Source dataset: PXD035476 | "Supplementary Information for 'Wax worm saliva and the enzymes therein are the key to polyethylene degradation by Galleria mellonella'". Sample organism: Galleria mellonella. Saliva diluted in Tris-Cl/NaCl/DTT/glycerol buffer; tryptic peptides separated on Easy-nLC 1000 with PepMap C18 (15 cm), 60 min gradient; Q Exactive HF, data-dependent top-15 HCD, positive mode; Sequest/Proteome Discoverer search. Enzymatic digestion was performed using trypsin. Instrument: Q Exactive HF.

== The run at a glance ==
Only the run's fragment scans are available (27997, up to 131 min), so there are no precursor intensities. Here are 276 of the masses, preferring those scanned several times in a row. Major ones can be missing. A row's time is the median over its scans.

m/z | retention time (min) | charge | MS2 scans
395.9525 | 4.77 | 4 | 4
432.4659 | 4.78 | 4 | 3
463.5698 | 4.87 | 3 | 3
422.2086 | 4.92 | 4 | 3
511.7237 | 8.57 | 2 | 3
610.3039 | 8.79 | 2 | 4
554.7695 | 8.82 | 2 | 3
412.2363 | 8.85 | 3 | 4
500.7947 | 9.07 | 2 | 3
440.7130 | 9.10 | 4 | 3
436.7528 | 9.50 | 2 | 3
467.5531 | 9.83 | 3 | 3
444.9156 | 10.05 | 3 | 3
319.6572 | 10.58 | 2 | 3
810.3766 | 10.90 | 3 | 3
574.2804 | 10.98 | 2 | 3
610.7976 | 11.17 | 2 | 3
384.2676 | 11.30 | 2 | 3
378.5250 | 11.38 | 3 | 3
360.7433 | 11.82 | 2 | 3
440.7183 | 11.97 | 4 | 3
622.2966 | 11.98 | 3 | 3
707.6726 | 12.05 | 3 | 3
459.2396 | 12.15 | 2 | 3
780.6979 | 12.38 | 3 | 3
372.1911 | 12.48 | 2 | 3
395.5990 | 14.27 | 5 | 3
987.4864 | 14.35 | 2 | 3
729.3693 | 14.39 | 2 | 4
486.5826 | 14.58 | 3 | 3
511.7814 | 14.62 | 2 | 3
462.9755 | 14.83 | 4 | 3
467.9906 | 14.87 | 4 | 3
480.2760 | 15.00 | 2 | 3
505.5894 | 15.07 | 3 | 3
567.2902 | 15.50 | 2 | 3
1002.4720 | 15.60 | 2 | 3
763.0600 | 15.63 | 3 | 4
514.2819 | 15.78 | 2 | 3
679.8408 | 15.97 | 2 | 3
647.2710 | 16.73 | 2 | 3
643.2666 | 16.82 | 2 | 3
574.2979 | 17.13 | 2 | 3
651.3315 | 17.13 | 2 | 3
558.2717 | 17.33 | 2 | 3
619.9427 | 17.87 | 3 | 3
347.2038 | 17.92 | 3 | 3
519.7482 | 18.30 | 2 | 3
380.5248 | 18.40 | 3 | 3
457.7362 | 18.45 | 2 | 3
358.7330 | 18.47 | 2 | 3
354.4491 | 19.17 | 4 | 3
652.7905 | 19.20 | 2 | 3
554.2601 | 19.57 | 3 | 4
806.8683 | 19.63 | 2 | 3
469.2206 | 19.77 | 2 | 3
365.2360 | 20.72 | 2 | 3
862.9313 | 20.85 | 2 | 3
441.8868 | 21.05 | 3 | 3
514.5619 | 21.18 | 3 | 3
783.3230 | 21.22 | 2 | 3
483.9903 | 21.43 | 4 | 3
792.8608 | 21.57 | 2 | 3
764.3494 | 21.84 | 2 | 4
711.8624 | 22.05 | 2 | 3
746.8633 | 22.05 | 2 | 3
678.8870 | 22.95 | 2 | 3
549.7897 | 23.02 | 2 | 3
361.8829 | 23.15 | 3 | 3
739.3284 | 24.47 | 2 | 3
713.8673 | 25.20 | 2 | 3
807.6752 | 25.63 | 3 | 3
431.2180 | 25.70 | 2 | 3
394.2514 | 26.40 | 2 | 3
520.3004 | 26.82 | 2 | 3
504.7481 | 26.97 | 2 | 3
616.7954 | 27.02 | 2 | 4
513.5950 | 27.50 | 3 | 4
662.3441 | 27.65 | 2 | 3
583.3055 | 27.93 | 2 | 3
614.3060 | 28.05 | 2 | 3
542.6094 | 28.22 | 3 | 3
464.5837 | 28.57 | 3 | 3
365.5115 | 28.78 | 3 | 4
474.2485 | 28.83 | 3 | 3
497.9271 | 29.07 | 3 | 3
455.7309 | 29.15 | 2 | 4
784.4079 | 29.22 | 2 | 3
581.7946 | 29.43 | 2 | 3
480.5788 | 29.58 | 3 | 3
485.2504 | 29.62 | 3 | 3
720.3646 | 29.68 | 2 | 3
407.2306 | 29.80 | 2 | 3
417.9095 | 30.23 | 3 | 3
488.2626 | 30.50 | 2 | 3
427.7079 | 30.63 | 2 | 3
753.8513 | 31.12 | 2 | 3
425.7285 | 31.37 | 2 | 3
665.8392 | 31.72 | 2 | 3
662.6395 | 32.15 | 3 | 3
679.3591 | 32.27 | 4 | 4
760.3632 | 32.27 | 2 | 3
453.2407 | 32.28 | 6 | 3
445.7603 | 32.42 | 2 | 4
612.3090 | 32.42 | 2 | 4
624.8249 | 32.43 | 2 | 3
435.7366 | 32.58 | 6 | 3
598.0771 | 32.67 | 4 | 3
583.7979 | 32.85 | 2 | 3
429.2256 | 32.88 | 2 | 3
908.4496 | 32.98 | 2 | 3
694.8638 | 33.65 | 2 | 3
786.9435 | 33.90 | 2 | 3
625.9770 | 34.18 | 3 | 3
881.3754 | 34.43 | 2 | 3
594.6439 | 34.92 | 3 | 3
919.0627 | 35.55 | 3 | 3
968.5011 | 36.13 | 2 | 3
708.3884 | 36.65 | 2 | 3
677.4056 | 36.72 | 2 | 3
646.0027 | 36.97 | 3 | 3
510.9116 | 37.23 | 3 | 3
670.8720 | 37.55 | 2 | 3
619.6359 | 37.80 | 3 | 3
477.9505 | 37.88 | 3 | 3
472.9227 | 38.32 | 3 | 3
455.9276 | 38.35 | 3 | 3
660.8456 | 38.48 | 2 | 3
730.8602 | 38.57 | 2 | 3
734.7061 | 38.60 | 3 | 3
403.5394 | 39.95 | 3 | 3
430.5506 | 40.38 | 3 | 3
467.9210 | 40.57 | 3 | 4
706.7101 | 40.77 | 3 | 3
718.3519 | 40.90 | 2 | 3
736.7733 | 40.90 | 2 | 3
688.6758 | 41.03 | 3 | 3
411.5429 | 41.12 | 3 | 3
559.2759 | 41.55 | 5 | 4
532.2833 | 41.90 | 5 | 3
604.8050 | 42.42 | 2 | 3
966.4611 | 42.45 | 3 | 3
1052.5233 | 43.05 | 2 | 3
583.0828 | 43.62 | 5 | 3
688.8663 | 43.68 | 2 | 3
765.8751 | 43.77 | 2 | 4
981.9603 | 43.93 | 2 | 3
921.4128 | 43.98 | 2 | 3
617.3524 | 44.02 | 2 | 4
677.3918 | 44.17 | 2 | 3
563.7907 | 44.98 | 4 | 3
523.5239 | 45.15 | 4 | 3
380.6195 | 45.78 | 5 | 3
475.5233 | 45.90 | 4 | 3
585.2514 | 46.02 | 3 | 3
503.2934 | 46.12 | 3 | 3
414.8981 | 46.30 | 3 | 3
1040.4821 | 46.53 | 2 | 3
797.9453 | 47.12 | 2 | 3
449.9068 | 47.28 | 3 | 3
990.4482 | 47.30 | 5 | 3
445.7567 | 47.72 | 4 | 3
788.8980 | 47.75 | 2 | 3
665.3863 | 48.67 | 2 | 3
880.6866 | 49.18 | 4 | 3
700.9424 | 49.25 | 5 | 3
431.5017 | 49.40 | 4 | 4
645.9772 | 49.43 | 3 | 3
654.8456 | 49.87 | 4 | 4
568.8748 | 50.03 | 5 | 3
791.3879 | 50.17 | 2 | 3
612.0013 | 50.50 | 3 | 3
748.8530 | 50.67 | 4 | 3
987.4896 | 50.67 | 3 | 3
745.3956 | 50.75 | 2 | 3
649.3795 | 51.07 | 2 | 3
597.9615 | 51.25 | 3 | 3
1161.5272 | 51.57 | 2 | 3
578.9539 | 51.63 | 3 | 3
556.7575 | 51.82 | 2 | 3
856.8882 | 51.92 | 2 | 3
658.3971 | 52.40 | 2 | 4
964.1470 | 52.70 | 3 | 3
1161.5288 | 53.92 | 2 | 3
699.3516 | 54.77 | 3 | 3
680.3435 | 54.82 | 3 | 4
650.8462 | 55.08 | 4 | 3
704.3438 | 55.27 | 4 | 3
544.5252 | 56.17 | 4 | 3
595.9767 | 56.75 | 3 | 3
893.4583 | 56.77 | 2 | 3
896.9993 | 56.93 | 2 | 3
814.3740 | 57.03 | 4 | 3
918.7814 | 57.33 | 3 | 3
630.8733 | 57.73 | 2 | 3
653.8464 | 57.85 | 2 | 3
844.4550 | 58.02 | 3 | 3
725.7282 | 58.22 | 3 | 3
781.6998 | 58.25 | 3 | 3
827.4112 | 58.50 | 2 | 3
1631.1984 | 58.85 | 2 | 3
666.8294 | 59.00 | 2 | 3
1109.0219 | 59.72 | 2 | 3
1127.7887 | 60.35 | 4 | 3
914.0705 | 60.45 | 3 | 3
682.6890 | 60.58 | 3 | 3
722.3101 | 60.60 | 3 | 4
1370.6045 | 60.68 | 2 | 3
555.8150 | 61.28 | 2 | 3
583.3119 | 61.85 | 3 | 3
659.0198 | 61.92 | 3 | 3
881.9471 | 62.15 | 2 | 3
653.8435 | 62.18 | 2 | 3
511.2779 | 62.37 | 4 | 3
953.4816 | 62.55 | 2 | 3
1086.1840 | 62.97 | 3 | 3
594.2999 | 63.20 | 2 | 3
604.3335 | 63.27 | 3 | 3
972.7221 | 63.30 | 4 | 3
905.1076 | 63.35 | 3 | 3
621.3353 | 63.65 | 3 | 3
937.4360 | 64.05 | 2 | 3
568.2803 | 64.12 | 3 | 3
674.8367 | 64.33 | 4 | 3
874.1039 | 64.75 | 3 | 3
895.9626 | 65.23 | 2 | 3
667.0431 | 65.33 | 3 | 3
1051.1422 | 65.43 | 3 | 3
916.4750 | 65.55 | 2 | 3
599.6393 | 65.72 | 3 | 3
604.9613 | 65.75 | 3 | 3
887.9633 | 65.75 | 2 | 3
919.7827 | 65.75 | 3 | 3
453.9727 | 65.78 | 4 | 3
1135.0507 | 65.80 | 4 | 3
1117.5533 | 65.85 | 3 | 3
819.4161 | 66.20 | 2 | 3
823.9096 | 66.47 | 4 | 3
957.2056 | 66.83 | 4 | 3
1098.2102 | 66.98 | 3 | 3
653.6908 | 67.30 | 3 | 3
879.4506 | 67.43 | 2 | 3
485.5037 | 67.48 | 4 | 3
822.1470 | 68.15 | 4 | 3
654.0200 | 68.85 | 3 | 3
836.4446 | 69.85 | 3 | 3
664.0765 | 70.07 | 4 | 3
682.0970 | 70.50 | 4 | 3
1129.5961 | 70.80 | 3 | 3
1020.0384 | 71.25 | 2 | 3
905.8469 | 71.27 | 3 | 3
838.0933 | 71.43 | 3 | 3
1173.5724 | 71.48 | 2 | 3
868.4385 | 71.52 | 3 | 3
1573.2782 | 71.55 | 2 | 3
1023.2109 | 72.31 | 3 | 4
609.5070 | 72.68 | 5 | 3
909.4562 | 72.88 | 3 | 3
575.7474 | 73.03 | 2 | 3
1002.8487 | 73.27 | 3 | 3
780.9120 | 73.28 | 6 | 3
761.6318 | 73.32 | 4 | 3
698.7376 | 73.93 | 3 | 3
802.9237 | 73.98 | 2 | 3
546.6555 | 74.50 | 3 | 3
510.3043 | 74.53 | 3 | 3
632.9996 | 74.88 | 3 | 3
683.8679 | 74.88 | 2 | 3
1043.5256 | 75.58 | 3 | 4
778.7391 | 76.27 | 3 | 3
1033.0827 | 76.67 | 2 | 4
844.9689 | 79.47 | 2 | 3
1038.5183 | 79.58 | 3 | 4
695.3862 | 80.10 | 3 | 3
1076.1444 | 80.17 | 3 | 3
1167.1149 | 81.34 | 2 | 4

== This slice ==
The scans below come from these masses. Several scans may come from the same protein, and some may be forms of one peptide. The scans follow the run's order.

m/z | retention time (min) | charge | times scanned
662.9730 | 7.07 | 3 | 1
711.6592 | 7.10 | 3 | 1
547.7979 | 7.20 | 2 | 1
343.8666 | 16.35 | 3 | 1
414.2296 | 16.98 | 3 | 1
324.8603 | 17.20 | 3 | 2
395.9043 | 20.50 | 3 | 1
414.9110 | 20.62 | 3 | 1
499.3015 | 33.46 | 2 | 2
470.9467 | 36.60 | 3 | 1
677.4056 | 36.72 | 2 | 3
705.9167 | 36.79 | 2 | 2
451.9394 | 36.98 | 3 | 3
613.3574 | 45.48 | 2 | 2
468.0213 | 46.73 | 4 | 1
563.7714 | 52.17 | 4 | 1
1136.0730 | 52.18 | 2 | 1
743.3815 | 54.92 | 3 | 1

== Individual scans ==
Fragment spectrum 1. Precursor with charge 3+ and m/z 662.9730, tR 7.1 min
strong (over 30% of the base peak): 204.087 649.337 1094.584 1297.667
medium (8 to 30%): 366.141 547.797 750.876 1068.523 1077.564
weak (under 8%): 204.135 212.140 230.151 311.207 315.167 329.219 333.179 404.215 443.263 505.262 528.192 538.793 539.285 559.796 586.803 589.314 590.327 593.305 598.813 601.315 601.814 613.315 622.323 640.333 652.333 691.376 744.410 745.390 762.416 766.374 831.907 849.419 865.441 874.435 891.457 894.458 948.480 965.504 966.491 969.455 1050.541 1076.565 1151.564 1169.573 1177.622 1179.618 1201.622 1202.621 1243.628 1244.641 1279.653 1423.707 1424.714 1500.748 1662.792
Potential peptides:
- TKVN(HexNAc2Hex3)FTAEGK	90%
Protein: Juvenile hormone binding protein (Q8ITP4)
Matched peaks: Y1 (1297.667); Y0 (1094.584); HexNAc oxonium (204.087); Y1²⁺ (649.337); Y2²⁺ (750.876); Y0²⁺ (547.797); HexHexNAc oxonium (366.141); y2 (204.135); y8 (865.441); Y2 (1500.748); b2 (230.151); y7 (766.374); y6 (652.333); b8 (891.457); y5 (505.262); b3 (329.219); b5 (590.327); y4 (404.215); b9 (948.480); y3 (333.179); b6 (691.376); b7 (762.416); b8-NH3 (874.435); y3-H2O (315.167); b3-H2O (311.207); Y3²⁺ (831.907); b7-H2O (744.410); b2-H2O (212.140); b7-NH3 (745.390); Y3 (1662.792); b4 (443.263); Hex2HexNAc oxonium (528.192)

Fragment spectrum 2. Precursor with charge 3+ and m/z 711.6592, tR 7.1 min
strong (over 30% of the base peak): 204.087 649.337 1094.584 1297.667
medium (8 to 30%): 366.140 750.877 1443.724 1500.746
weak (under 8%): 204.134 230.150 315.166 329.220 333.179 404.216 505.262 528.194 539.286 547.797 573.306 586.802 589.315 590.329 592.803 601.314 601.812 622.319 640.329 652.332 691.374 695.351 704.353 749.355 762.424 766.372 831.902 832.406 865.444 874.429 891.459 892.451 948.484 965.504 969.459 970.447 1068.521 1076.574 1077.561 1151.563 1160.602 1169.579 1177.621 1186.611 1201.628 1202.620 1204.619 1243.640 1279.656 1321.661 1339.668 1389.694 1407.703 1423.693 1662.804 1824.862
Potential peptides:
- TKVN(HexNAc2Hex3Fuc1)FTAEGK	90%
Protein: Juvenile hormone binding protein (Q8ITP4)
Matched peaks: Y1 (1297.667); HexNAc oxonium (204.087); Y1²⁺ (649.337); Y0 (1094.584); Y2²⁺ (750.877); HexHexNAc oxonium (366.140); Y1+Fuc (1443.724); Y2 (1500.746); y2 (204.134); Y0²⁺ (547.797); Y3²⁺ 13C (832.406); y8 (865.444); Y3²⁺ (831.902); y7 (766.372); y6 (652.332); b2 (230.150); b8 (891.459); y5 (505.262); b5 (590.329); Y3 (1662.804); Hex2HexNAc oxonium (528.194); b9 (948.484); b3 (329.220); y4 (404.216); b6 (691.374); y3 (333.179); y3-H2O (315.166); b7 (762.424); b5-NH3 (573.306); y7-NH3 (749.355); b8-NH3 (874.429); Y4 (1824.862)

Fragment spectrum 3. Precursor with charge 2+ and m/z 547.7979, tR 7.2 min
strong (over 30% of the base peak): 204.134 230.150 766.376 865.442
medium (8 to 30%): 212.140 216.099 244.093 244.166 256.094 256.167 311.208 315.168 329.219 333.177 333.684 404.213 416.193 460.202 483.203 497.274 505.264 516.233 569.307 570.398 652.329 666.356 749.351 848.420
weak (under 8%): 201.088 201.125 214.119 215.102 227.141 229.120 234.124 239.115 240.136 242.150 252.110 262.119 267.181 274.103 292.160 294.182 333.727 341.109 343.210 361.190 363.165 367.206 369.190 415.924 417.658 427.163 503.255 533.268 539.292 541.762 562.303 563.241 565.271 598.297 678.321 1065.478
Potential peptides:
- TKVNFTAEGK	99%
Protein: Juvenile hormone binding protein (Q8ITP4)
Matched peaks: y8 (865.442); y7 (766.376); b2 (230.150); y2 (204.134); b3 (329.219); y5 (505.264); y6 (652.329); y4 (404.213); y3 (333.177); y3-H2O (315.168); b2-H2O (212.140); y7-NH3 (749.351); b3-H2O (311.208); y8-NH3 (848.420); y9²⁺ (497.274); internal NF (262.119); internal VNF (361.190); internal NFT (363.165); internal NF-CO (234.124); internal AE (201.088); internal VN (214.119)

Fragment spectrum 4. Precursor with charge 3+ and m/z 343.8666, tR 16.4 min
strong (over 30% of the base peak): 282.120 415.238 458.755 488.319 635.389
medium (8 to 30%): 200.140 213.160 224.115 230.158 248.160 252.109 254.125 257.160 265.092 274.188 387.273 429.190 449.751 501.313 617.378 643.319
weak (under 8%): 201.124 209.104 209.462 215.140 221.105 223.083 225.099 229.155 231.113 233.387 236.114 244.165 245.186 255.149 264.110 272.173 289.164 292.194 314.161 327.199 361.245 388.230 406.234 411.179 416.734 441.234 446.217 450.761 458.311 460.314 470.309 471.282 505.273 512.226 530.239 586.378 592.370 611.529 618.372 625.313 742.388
Potential peptides:
- ISH(cam)FTLVR	90%
Protein: Juvenile hormone binding protein (Q8ITP4)
Matched peaks: y5 (635.389); internal SH(cam) (282.120); y7²⁺ (458.755); y6²⁺ (415.238); y4 (488.319); internal SH(cam)-CO (254.125); y3 (387.273); y2 (274.188); internal SH(cam)F (429.190); y2-NH3 (257.160); internal LV (213.160); y7-H2O²⁺ (449.751); b5 (643.319); y5-H2O (617.378); b5-H2O (625.313); internal SH(cam)-H2O (264.110); y6-H2O²⁺ (406.234); internal SH(cam)FT (530.239); internal SH(cam)F-H2O (411.179); internal TL (215.140); y4-H2O (470.309); b2 (201.124)

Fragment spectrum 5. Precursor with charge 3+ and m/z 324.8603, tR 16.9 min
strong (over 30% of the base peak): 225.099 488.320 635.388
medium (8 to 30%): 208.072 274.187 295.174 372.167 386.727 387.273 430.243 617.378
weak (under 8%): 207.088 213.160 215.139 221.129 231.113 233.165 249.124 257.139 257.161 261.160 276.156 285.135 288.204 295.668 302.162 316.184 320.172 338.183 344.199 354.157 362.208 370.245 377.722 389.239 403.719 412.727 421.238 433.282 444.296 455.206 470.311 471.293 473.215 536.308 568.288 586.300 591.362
Against scan 4, this peptide measures about 57.02 Da lighter. Recurring here: that scan's y2, y3, y4 and y5. Shifted by that mass, divided by the ion's charge: scan 4's b5 to 586.300, y6²⁺ to 386.727, y7²⁺ to 430.243.
Potential peptides:
- ISHFTLVR	99%
Protein: Juvenile hormone binding protein (Q8ITP4)
Matched peaks: y5 (635.388); internal SH (225.099); y4 (488.320); y6²⁺ (386.727); y2 (274.187); y3 (387.273); y5-H2O (617.378); internal SHF (372.167); y7²⁺ (430.243); y2-NH3 (257.161); internal SH-H2O (207.088); internal FTL-H2O (344.199); internal HF (285.135); y6-H2O²⁺ (377.722); internal HF-CO (257.139); y3-NH3 (370.245); internal SHF-H2O (354.157); internal TL (215.139); internal FT-H2O (231.113); b3 (338.183); y7-H2O²⁺ (421.238); b3-H2O (320.172); internal FTL (362.208); y4-H2O (470.311); b5-H2O (568.288); internal SHFT (473.215); internal FT (249.124); y4-NH3 (471.293); b5 (586.300); internal LV (213.160); internal FT-CO (221.129)

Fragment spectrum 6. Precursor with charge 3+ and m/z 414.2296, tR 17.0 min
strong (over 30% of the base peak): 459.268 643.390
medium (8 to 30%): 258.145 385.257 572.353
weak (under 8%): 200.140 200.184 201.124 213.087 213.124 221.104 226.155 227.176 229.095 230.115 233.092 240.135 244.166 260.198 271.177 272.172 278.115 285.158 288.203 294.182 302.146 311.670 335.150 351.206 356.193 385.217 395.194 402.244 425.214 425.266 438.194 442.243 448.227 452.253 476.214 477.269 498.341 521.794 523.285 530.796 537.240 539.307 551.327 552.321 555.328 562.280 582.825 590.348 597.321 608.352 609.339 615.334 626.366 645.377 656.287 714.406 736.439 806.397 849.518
Potential peptides:
- YNNLK(cam)VTGFK	40%
Protein: Juvenile hormone binding protein (Q8ITP4), if the peptide is right
Matched peaks: y4 (452.253); y5 (551.327); y6 (736.439); y3 (351.206); y2 (294.182); y7 (849.518); b2 (278.115); y7²⁺ (425.266); y9²⁺ (539.307); y9-NH3²⁺ (530.796)

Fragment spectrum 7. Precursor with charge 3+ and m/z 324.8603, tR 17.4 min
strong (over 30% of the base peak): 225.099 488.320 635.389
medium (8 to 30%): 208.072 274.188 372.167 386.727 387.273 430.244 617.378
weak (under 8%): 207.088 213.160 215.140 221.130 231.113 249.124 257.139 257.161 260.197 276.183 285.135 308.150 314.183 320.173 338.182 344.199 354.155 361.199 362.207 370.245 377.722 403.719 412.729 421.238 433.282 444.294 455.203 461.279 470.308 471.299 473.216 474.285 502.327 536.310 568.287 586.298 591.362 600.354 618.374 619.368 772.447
The same precursor as scan 5. Shared peaks include scan 5's b3, b5, y2, y3, y4, y5, y6²⁺ and y7²⁺.
Potential peptides:
- ISHFTLVR	99%
Protein: Juvenile hormone binding protein (Q8ITP4)
Matched peaks: y5 (635.389); internal SH (225.099); y4 (488.320); y6²⁺ (386.727); y2 (274.188); y3 (387.273); y7²⁺ (430.244); y5-H2O (617.378); internal SHF (372.167); y2-NH3 (257.161); y6-H2O²⁺ (377.722); internal FTL-H2O (344.199); internal SH-H2O (207.088); internal HF (285.135); internal TL (215.140); y7-H2O²⁺ (421.238); y3-NH3 (370.245); internal SHF-H2O (354.155); b3 (338.182); internal HF-CO (257.139); b3-H2O (320.173); internal SHFT (473.216); y4-H2O (470.308); internal FT-H2O (231.113); b5-H2O (568.287); internal FT (249.124); internal LV (213.160); internal FTL (362.207); internal FT-CO (221.130); b5 (586.298); internal FTLV (461.279); y6 (772.447)

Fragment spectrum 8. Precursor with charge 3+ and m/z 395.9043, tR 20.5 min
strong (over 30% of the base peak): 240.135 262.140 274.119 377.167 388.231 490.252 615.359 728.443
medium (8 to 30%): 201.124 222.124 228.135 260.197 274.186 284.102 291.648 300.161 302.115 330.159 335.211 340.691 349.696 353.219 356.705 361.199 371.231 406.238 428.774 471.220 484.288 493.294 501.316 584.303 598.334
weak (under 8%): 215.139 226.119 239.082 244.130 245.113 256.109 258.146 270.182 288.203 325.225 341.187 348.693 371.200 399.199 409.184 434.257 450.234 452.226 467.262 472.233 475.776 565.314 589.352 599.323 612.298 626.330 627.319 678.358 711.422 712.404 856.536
Potential peptides:
- SIEKINLNVR	99%
Protein: Juvenile hormone binding protein (Q8ITP4)
Matched peaks: y6 (728.443); y5 (615.359); y3 (388.231); y4 (501.316); b2 (201.124); y4-NH3 (484.288); y2 (274.186); y7²⁺ (428.774); internal IEK-H2O (353.219); y5-NH3 (598.334); y8²⁺ (493.294); internal IEK (371.231); y6-NH3 (711.422); y7 (856.536)

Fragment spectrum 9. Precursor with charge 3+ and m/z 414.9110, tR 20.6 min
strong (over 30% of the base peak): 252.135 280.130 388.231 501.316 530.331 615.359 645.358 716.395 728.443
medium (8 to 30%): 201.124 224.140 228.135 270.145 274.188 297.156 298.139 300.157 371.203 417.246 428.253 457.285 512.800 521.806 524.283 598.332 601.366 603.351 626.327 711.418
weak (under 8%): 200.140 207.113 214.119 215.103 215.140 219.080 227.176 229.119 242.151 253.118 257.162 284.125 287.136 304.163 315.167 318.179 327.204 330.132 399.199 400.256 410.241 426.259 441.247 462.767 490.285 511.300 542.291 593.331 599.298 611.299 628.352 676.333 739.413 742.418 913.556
Relative to scan 8, this peptide measures about 57.02 Da heavier. The peaks in common include that scan's b2, y2, y3, y4, y5 and y6. Moved by the same mass, divided by the ion's charge: that scan's y7 to 913.556, y7²⁺ to 457.285, y8²⁺ to 521.806.
Potential peptides:
- SIEK(cam)INLNVR	90%
Protein: Juvenile hormone binding protein (Q8ITP4)
Matched peaks: y6 (728.443); y5 (615.359); y3 (388.231); y4 (501.316); y8-H2O²⁺ (512.800); b2 (201.124); y7²⁺ (457.285); y2 (274.188); y5-NH3 (598.332); y8²⁺ (521.806); internal EK(cam)-H2O (297.156); y6-NH3 (711.418); internal IN (228.135); y3-NH3 (371.203); b7²⁺ (428.253); internal EK(cam) (315.167); internal EK(cam)IN (542.291); internal LNV (327.204); y2-NH3 (257.162); internal NV (214.119); internal NLNV (441.247); y7 (913.556); b6 (742.418); internal IN-CO (200.140)

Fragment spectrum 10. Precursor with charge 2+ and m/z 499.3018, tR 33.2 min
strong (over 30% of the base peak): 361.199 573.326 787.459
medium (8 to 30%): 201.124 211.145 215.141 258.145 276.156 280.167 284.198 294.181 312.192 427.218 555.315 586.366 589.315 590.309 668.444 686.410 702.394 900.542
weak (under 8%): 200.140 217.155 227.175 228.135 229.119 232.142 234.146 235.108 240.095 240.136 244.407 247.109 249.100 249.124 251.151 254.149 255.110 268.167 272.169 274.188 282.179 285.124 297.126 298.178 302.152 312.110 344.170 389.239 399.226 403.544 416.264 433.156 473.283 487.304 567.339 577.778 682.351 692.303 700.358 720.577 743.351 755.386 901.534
Potential peptides:
- PITIPSLEK	99%
Protein: Juvenile hormone binding protein (Q8ITP4)
Matched peaks: y5 (573.326); y7 (787.459); b2 (211.145); internal PSLE (427.218); b3 (312.192); y2-H2O (258.145); y5-H2O (555.315); y8 (900.542); b3-H2O (294.181); internal SL (201.124); y6 (686.410); internal IPS-H2O (280.167); internal IT (215.141); a3 (284.198); y2 (276.156); internal IPS (298.178); internal TIPS (399.226); y3 (389.239)

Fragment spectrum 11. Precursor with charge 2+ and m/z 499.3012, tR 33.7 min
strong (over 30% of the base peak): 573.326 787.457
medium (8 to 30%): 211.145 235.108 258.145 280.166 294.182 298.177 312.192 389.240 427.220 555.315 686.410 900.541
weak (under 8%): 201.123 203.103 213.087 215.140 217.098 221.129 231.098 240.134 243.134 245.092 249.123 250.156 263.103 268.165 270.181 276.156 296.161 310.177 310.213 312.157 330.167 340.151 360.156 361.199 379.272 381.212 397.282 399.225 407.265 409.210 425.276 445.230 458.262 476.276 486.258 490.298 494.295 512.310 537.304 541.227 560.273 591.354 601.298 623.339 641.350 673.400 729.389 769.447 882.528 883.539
The same precursor as scan 10. Shared peaks include scan 10's b2, b3, y2, y3, y5, y6, y7 and y8.
Potential peptides:
- PITIPSLEK	99%
Protein: Juvenile hormone binding protein (Q8ITP4)
Matched peaks: y5 (573.326); y7 (787.457); internal PSLE (427.220); b2 (211.145); b3 (312.192); y8 (900.541); b3-H2O (294.182); y6 (686.410); internal IPS-H2O (280.166); y5-H2O (555.315); internal IPS (298.177); y3 (389.240); y2-H2O (258.145); y2 (276.156); y4 (476.276); internal TIPS (399.225); internal IT (215.140); b4-H2O (407.265); b4 (425.276); a4 (397.282); prec-H2O²⁺ (490.298); y7-H2O (769.447); internal LE (243.134); internal SL (201.123); b6-H2O (591.354); y4-H2O (458.262); internal SLE (330.167); internal SLE-H2O (312.157); y8-H2O (882.528)

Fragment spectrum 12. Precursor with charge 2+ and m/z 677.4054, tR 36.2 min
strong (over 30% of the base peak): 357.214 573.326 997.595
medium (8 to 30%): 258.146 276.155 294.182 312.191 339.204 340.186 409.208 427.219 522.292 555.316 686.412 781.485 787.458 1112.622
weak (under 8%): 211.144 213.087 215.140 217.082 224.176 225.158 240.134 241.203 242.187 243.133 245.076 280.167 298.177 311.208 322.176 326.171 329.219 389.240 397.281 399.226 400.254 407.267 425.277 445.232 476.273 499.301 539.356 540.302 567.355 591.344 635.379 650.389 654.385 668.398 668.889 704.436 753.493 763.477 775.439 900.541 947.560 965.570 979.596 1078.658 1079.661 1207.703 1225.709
Against scan 10, the neutral mass is about 356.21 Da heavier. Shared peaks include scan 10's y2, y3, y5, y6, y7 and y8. Shifted by that mass: that scan's b2 to 567.355 (b5 here), b3 to 668.398 (b6 here).
Potential peptides:
- KLDPITIPSLEK	99%
Protein: Juvenile hormone binding protein (Q8ITP4)
Matched peaks: y5 (573.326); y9 (997.595); b3 (357.214); y7 (787.458); y10 (1112.622); internal DPIT (427.219); b7 (781.485); y2-H2O (258.146); b3-H2O (339.204); y6 (686.412); internal PIT (312.191); b3-NH3 (340.186); internal PIT-H2O (294.182); y2 (276.155); y5-H2O (555.316); y11 (1225.709); b2 (242.187); b6 (668.398); b2-H2O (224.176); a3 (329.219); internal PITI (425.277); internal IPS-H2O (280.167); y3 (389.240); y8 (900.541); internal LDP (326.171); y4 (476.273); b9 (965.570); internal IPS (298.177); internal PI (211.144); internal TIPS (399.226); b5 (567.355); internal DP (213.087); b11 (1207.703); b10 13C (1079.661); b9-H2O (947.560); b7-H2O (763.477); b10 (1078.658); a7 (753.493); internal IT (215.140); b2-NH3 (225.158); y9²⁺ (499.301); prec-NH3²⁺ (668.889); b6-H2O (650.389); a5 (539.356); internal LE (243.133)

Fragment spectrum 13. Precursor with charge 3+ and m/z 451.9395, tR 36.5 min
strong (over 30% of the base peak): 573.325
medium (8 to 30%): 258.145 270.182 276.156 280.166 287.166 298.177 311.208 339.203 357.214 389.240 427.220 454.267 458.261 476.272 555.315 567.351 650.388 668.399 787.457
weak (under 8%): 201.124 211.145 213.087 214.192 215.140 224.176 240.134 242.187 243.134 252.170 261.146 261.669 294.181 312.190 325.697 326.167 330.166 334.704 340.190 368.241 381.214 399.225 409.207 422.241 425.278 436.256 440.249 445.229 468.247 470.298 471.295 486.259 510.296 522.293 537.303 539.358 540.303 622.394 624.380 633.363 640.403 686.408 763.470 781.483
The same neutral mass as scan 12, in a different charge state and at about the same time. The peaks in common include that scan's b6, b7, y2, y3, y4, y5, y6 and y7.
Potential peptides:
- KLDPITIPSLEK	99%
Protein: Juvenile hormone binding protein (Q8ITP4)
Matched peaks: y5 (573.325); b6-H2O (650.388); b6 (668.399); y4 (476.272); b3 (357.214); y5²⁺ (287.166); internal DPIT (427.220); b5 (567.351); b4 (454.267); internal IPS-H2O (280.166); y3 (389.240); y2-H2O (258.145); internal IPS (298.177); y2 (276.156); b3-H2O (339.203); y5-H2O (555.315); y7 (787.457); y4-H2O (458.261); internal TIPS (399.225); y6 (686.408); internal PIT (312.190); internal PIT-H2O (294.181); a6 (640.403); b6-H2O²⁺ (325.697); internal IT (215.140); internal PI (211.145); internal LE (243.134); internal SL (201.124); internal DP (213.087); b7 (781.483); a5 (539.358); internal PITI (425.278); b3-NH3 (340.190); internal SLE (330.166); b2-H2O (224.176); b6²⁺ (334.704); a2 (214.192); b2 (242.187); b7-H2O (763.470); b4-H2O (436.256)

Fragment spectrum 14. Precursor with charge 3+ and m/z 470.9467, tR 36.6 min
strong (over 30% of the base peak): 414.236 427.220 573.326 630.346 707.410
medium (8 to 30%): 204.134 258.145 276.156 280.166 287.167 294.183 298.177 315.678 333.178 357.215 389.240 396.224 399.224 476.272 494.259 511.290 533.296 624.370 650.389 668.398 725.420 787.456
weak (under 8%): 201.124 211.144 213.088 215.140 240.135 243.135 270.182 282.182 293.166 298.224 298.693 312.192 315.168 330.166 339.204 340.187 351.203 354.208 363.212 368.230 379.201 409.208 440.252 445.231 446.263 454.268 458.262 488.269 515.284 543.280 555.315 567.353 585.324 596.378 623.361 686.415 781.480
Potential peptides: no confident match

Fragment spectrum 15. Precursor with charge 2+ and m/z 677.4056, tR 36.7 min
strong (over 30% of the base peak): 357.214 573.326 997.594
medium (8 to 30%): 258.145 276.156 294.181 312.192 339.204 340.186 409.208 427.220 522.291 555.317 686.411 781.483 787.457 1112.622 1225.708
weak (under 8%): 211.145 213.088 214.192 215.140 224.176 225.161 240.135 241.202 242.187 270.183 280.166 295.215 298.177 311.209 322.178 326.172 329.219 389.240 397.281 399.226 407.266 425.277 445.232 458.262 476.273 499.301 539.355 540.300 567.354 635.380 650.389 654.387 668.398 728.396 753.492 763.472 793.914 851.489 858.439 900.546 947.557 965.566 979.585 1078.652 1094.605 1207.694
The same neutral mass as scan 13, in a different charge state and at about the same time. Recurring here: that scan's b6, b7, y2, y3, y4, y5, y6 and y7.
Potential peptides:
- KLDPITIPSLEK	99%
Protein: Juvenile hormone binding protein (Q8ITP4)
Matched peaks: y5 (573.326); y9 (997.594); b3 (357.214); y7 (787.457); y10 (1112.622); internal DPIT (427.220); b7 (781.483); y6 (686.411); b3-H2O (339.204); y2-H2O (258.145); y2 (276.156); internal PIT (312.192); internal PIT-H2O (294.181); b3-NH3 (340.186); y11 (1225.708); y5-H2O (555.317); b2 (242.187); b2-H2O (224.176); b6 (668.398); internal PITI (425.277); a3 (329.219); internal PI (211.145); y3 (389.240); b9 (965.566); y8 (900.546); internal IPS (298.177); internal LDP (326.172); internal IPS-H2O (280.166); b7-H2O (763.472); internal TIPS (399.226); y4 (476.273); b9-H2O (947.557); b5 (567.354); y9-H2O (979.585); b11 (1207.694); internal DP (213.088); b10 (1078.652); y9²⁺ (499.301); a2 (214.192); b2-NH3 (225.161); a7 (753.492); b6-H2O (650.389); internal IT (215.140); y4-H2O (458.262); a5 (539.355); y10-H2O (1094.605)

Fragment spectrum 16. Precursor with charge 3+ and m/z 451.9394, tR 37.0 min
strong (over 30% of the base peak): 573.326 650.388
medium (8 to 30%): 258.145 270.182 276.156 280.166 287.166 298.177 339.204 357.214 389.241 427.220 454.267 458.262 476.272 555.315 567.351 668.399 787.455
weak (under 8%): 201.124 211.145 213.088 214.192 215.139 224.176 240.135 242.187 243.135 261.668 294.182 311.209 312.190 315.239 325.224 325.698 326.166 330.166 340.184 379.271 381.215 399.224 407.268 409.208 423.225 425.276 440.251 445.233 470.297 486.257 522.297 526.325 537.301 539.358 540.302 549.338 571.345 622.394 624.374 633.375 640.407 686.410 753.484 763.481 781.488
The same neutral mass as scan 12, at another charge. Shared peaks include scan 12's b6, b7, y2, y3, y4, y5, y6 and y7.
Potential peptides:
- KLDPITIPSLEK	99%
Protein: Juvenile hormone binding protein (Q8ITP4)
Matched peaks: y5 (573.326); b6-H2O (650.388); b3 (357.214); b6 (668.399); y5²⁺ (287.166); y4 (476.272); internal DPIT (427.220); b4 (454.267); b5 (567.351); internal IPS-H2O (280.166); y2 (276.156); y3 (389.241); y2-H2O (258.145); internal IPS (298.177); b3-H2O (339.204); y4-H2O (458.262); y7 (787.455); y5-H2O (555.315); y6 (686.410); internal TIPS (399.224); a6 (640.407); b3-NH3 (340.184); b6-H2O²⁺ (325.698); b7 (781.488); internal IT (215.139); internal SL (201.124); internal PI (211.145); internal SLE (330.166); a5 (539.358); internal LE (243.135); internal DP (213.088); b2 (242.187); internal PITI (425.276); a2 (214.192); b2-H2O (224.176); b5-H2O (549.338); a7 (753.484)

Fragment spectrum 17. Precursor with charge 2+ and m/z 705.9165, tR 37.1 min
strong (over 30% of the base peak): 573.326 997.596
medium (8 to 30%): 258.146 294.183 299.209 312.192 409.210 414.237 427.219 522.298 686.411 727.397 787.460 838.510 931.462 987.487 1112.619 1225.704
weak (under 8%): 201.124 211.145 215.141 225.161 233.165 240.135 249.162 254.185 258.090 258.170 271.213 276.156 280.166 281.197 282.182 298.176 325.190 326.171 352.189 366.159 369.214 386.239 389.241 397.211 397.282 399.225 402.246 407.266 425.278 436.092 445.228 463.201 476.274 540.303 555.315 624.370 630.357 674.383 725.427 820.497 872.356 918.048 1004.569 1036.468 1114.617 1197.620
Against scan 13, this peptide measures about 57.02 Da heavier. The peaks in common include that scan's y2, y3, y4, y5, y6 and y7. Shifted by that mass: scan 13's b2 to 299.209, b3 to 414.237, b5 to 624.370, b6 to 725.427, b7 to 838.510.
Potential peptides:
- (cam)-KLDPITIPSLEK	60%
- K(cam)LDPITIPSLEK	30%
Protein: Juvenile hormone binding protein (Q8ITP4)
Matched peaks, taking the likeliest candidate: y5 (573.326); y9 (997.596); y10 (1112.619); b3 (414.237); internal DPIT (427.219); y7 (787.460); y6 (686.411); b7 (838.510); y11 (1225.704); y2-H2O (258.146); b2 (299.209); internal PIT (312.192); internal PIT-H2O (294.183); b2-H2O (281.197); a2 (271.213); y3 (389.241); b2-NH3 (282.182); y4 (476.274); y2 (276.156); y5-H2O (555.315); internal PITI (425.278); b3-NH3 (397.211); internal IPS (298.176); internal IPS-H2O (280.166); b7-H2O (820.497); b6 (725.427); b5 (624.370); internal PI (211.145); a3 (386.239); b9-H2O (1004.569); internal TIPS (399.225); internal SL (201.124); internal LDP (326.171); internal IT (215.141)

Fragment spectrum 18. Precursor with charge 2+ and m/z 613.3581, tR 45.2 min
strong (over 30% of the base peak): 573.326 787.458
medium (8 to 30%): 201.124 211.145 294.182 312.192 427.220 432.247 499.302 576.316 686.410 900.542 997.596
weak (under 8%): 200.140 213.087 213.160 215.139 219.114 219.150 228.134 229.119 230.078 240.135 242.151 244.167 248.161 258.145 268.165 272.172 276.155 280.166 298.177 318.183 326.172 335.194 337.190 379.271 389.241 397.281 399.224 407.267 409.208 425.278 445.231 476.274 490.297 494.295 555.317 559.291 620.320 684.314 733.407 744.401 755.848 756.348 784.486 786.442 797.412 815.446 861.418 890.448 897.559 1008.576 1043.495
Against scan 12, the neutral mass is about 128.09 Da lighter. The peaks in common include scan 12's y3, y4, y5, y6, y7, y8, y9 and y9²⁺. Shifted by that mass: that scan's b3 to 229.119 (b2 here).
Potential peptides:
- LDPITIPSLEK	99%
Protein: Juvenile hormone binding protein (Q8ITP4)
Matched peaks: y5 (573.326); y7 (787.458); internal PI (211.145); y8 (900.542); y6 (686.410); y9²⁺ (499.302); internal PIT (312.192); internal DPIT (427.220); y9 (997.596); internal PIT-H2O (294.182); a2 (201.124); a3 (298.177); y9-H2O²⁺ (490.297); b3 (326.172); b2 (229.119); y5-H2O (555.317); internal IT (215.139); y4 (476.274); y2-H2O (258.145); y3 (389.241); y2 (276.155); internal TIPS (399.224); internal PITI (425.278); internal DP (213.087); y6-NH3²⁺ (335.194)

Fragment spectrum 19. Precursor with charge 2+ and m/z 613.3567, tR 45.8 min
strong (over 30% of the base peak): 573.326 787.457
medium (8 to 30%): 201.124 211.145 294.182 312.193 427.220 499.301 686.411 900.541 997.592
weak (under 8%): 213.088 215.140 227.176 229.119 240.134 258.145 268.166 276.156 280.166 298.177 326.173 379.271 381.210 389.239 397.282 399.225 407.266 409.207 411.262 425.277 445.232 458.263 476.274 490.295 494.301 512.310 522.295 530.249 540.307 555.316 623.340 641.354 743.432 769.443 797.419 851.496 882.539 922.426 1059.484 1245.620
The same precursor as scan 18. Recurring here: scan 18's y3, y4, y5, y6, y7, y8, y9 and y9²⁺.
Potential peptides:
- LDPITIPSLEK	99%
Protein: Juvenile hormone binding protein (Q8ITP4)
Matched peaks: y5 (573.326); y7 (787.457); internal PI (211.145); y8 (900.541); y9²⁺ (499.301); internal DPIT (427.220); internal PIT (312.193); y6 (686.411); y9 (997.592); internal PIT-H2O (294.182); a2 (201.124); b3 (326.173); b2 (229.119); y5-H2O (555.316); y9-H2O²⁺ (490.295); y2 (276.156); y4 (476.274); y3 (389.239); a3 (298.177); y2-H2O (258.145); internal DP (213.088); internal PITI (425.277); internal IT (215.140); internal TIPS (399.225); y7-H2O (769.443); b5 (540.307); a5 (512.310); y8-H2O (882.539); y4-H2O (458.263); b5-H2O (522.295); internal IPSL (411.262)

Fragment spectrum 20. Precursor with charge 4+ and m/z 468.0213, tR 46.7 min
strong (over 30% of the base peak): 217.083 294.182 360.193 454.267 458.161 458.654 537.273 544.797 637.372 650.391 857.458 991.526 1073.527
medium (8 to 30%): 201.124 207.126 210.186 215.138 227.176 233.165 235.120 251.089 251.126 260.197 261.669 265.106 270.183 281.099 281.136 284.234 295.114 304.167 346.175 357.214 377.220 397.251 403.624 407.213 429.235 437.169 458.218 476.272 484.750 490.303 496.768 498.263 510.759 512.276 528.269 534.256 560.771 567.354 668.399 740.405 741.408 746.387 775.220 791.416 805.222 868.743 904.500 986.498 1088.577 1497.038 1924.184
Against scan 13, this peptide measures about 515.26 Da heavier. Shared peaks include scan 13's b3, b4, b5, b6 and y4. Moved by the same mass, divided by the ion's charge: that scan's y2 to 791.416 (y6 here), y3 to 904.500 (y7 here), y5 to 1088.577 (y9 here), y5²⁺ to 544.797 (y9²⁺ here).
Potential peptides:
- KLDPITIPSLEK(cm)SIEK	70%
Protein: Juvenile hormone binding protein (Q8ITP4), if the peptide is right
Matched peaks: y9²⁺ (544.797); y8 (991.526); b6-H2O (650.391); b4 (454.267); y9 (1088.577); b6 (668.399); y7 (904.500); y6 (791.416); b3 (357.214); y4 (476.272); b5 (567.354); internal LEK(cm) (429.235)

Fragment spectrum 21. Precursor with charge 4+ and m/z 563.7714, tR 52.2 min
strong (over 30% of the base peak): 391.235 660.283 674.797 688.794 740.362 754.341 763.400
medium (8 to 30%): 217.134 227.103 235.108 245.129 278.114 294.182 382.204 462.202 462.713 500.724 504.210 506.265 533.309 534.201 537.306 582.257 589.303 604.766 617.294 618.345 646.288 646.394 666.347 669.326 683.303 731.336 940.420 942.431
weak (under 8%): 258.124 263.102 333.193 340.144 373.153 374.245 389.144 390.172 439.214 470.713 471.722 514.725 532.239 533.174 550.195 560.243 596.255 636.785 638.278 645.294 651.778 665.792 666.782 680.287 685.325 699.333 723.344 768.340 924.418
Potential peptides:
- ATQVFLDNTYQGIPEYNIK, carrying a calcium ion in place of two protons (+37.947 Da) at an undetermined site	40%
Protein: Juvenile hormone binding protein (Q8ITP4), if the peptide is right
Matched peaks: y6 (763.400); y6²⁺ (382.204); y4 (537.306); y5 (666.347); y3 (374.245)

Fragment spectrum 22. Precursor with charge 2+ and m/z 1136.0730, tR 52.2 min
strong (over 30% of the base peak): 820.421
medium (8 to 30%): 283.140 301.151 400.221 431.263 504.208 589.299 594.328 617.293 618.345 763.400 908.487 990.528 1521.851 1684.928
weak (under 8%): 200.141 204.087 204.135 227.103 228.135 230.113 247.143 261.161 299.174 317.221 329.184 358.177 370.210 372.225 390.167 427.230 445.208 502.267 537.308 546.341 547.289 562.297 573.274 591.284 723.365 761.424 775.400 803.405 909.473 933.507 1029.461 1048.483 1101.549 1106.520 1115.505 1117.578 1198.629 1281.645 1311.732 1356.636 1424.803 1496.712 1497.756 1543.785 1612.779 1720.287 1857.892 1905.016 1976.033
Potential peptides: no confident match

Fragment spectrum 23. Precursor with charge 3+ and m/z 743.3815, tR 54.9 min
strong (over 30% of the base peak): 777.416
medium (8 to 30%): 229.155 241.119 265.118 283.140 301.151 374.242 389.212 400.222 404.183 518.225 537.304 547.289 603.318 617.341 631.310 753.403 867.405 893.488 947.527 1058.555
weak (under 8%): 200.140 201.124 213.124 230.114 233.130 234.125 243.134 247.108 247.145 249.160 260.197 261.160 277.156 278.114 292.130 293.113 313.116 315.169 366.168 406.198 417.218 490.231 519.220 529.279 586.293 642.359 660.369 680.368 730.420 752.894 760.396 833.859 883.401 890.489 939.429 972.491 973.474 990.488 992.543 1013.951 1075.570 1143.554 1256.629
Potential peptides:
- ATQVFLDNTYQGIPE(me)YNIK	90%
Protein: Juvenile hormone binding protein (Q8ITP4)
Matched peaks: y6 (777.416); internal PE(me)YN (518.225); y8 (947.527); y6²⁺ (389.212); internal PE(me)YNI (631.310); b3 (301.151); b3-H2O (283.140); y4 (537.304); internal PE(me) (241.119); b4 (400.222); internal TY (265.118); b5 (547.289); y9-NH3 (1058.555); y3 (374.242); internal PE(me)Y (404.183); internal PE(me)-CO (213.124); y5 (680.368); internal YN (278.114); y9 (1075.570); internal FLDN (490.231); internal YQ (292.130); b9 (990.488); b9-H2O (972.491); y2 (260.197); b9-NH3 (973.474); b5-H2O (529.279); y7 (890.489); b6 (660.369); y6-NH3 (760.396); internal TY-H2O (247.108); internal TQ (230.114); b6-H2O (642.359); internal FL (261.160); internal VF (247.145)

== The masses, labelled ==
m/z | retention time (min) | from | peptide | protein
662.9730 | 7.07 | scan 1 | TKVN(HexNAc2Hex3)FTAEGK | Juvenile hormone binding protein (Q8ITP4)
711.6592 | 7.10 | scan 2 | TKVN(HexNAc2Hex3Fuc1)FTAEGK | Juvenile hormone binding protein (Q8ITP4)
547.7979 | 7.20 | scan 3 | TKVNFTAEGK | Juvenile hormone binding protein (Q8ITP4)
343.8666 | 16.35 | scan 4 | ISH(cam)FTLVR | Juvenile hormone binding protein (Q8ITP4)
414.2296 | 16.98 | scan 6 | YNNLK(cam)VTGFK (only a guess) | Juvenile hormone binding protein (Q8ITP4), if the peptide is right
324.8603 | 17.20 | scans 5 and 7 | ISHFTLVR | Juvenile hormone binding protein (Q8ITP4)
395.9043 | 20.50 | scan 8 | SIEKINLNVR | Juvenile hormone binding protein (Q8ITP4)
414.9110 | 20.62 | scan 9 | SIEK(cam)INLNVR | Juvenile hormone binding protein (Q8ITP4)
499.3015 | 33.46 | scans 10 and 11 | PITIPSLEK | Juvenile hormone binding protein (Q8ITP4)
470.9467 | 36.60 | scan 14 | unknown | -
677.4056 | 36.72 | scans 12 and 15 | KLDPITIPSLEK | Juvenile hormone binding protein (Q8ITP4)
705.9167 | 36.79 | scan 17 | (cam)-KLDPITIPSLEK (site uncertain) | Juvenile hormone binding protein (Q8ITP4)
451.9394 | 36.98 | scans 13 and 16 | KLDPITIPSLEK | Juvenile hormone binding protein (Q8ITP4)
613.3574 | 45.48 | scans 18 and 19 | LDPITIPSLEK | Juvenile hormone binding protein (Q8ITP4)
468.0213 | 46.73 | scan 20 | KLDPITIPSLEK(cm)SIEK (uncertain) | Juvenile hormone binding protein (Q8ITP4), if the peptide is right
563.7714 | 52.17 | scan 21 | ATQVFLDNTYQGIPEYNIK and a calcium ion in place of two protons (+37.947 Da), position not fixed by the fragments (only a guess) | Juvenile hormone binding protein (Q8ITP4), if the peptide is right
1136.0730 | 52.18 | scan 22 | unknown | -
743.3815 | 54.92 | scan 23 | ATQVFLDNTYQGIPE(me)YNIK | Juvenile hormone binding protein (Q8ITP4)

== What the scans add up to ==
- Scans 1, 2, 3, 4, 5, 7, 8, 9, 10, 11, 12, 13, 15, 16, 17, 18, 19 and 23: 7 peptides of Juvenile hormone binding protein (Q8ITP4). These scans cover residues 41-81, 95-102 and 111-120 of its 245 residues. Scans 6, 20 and 21 may belong here too.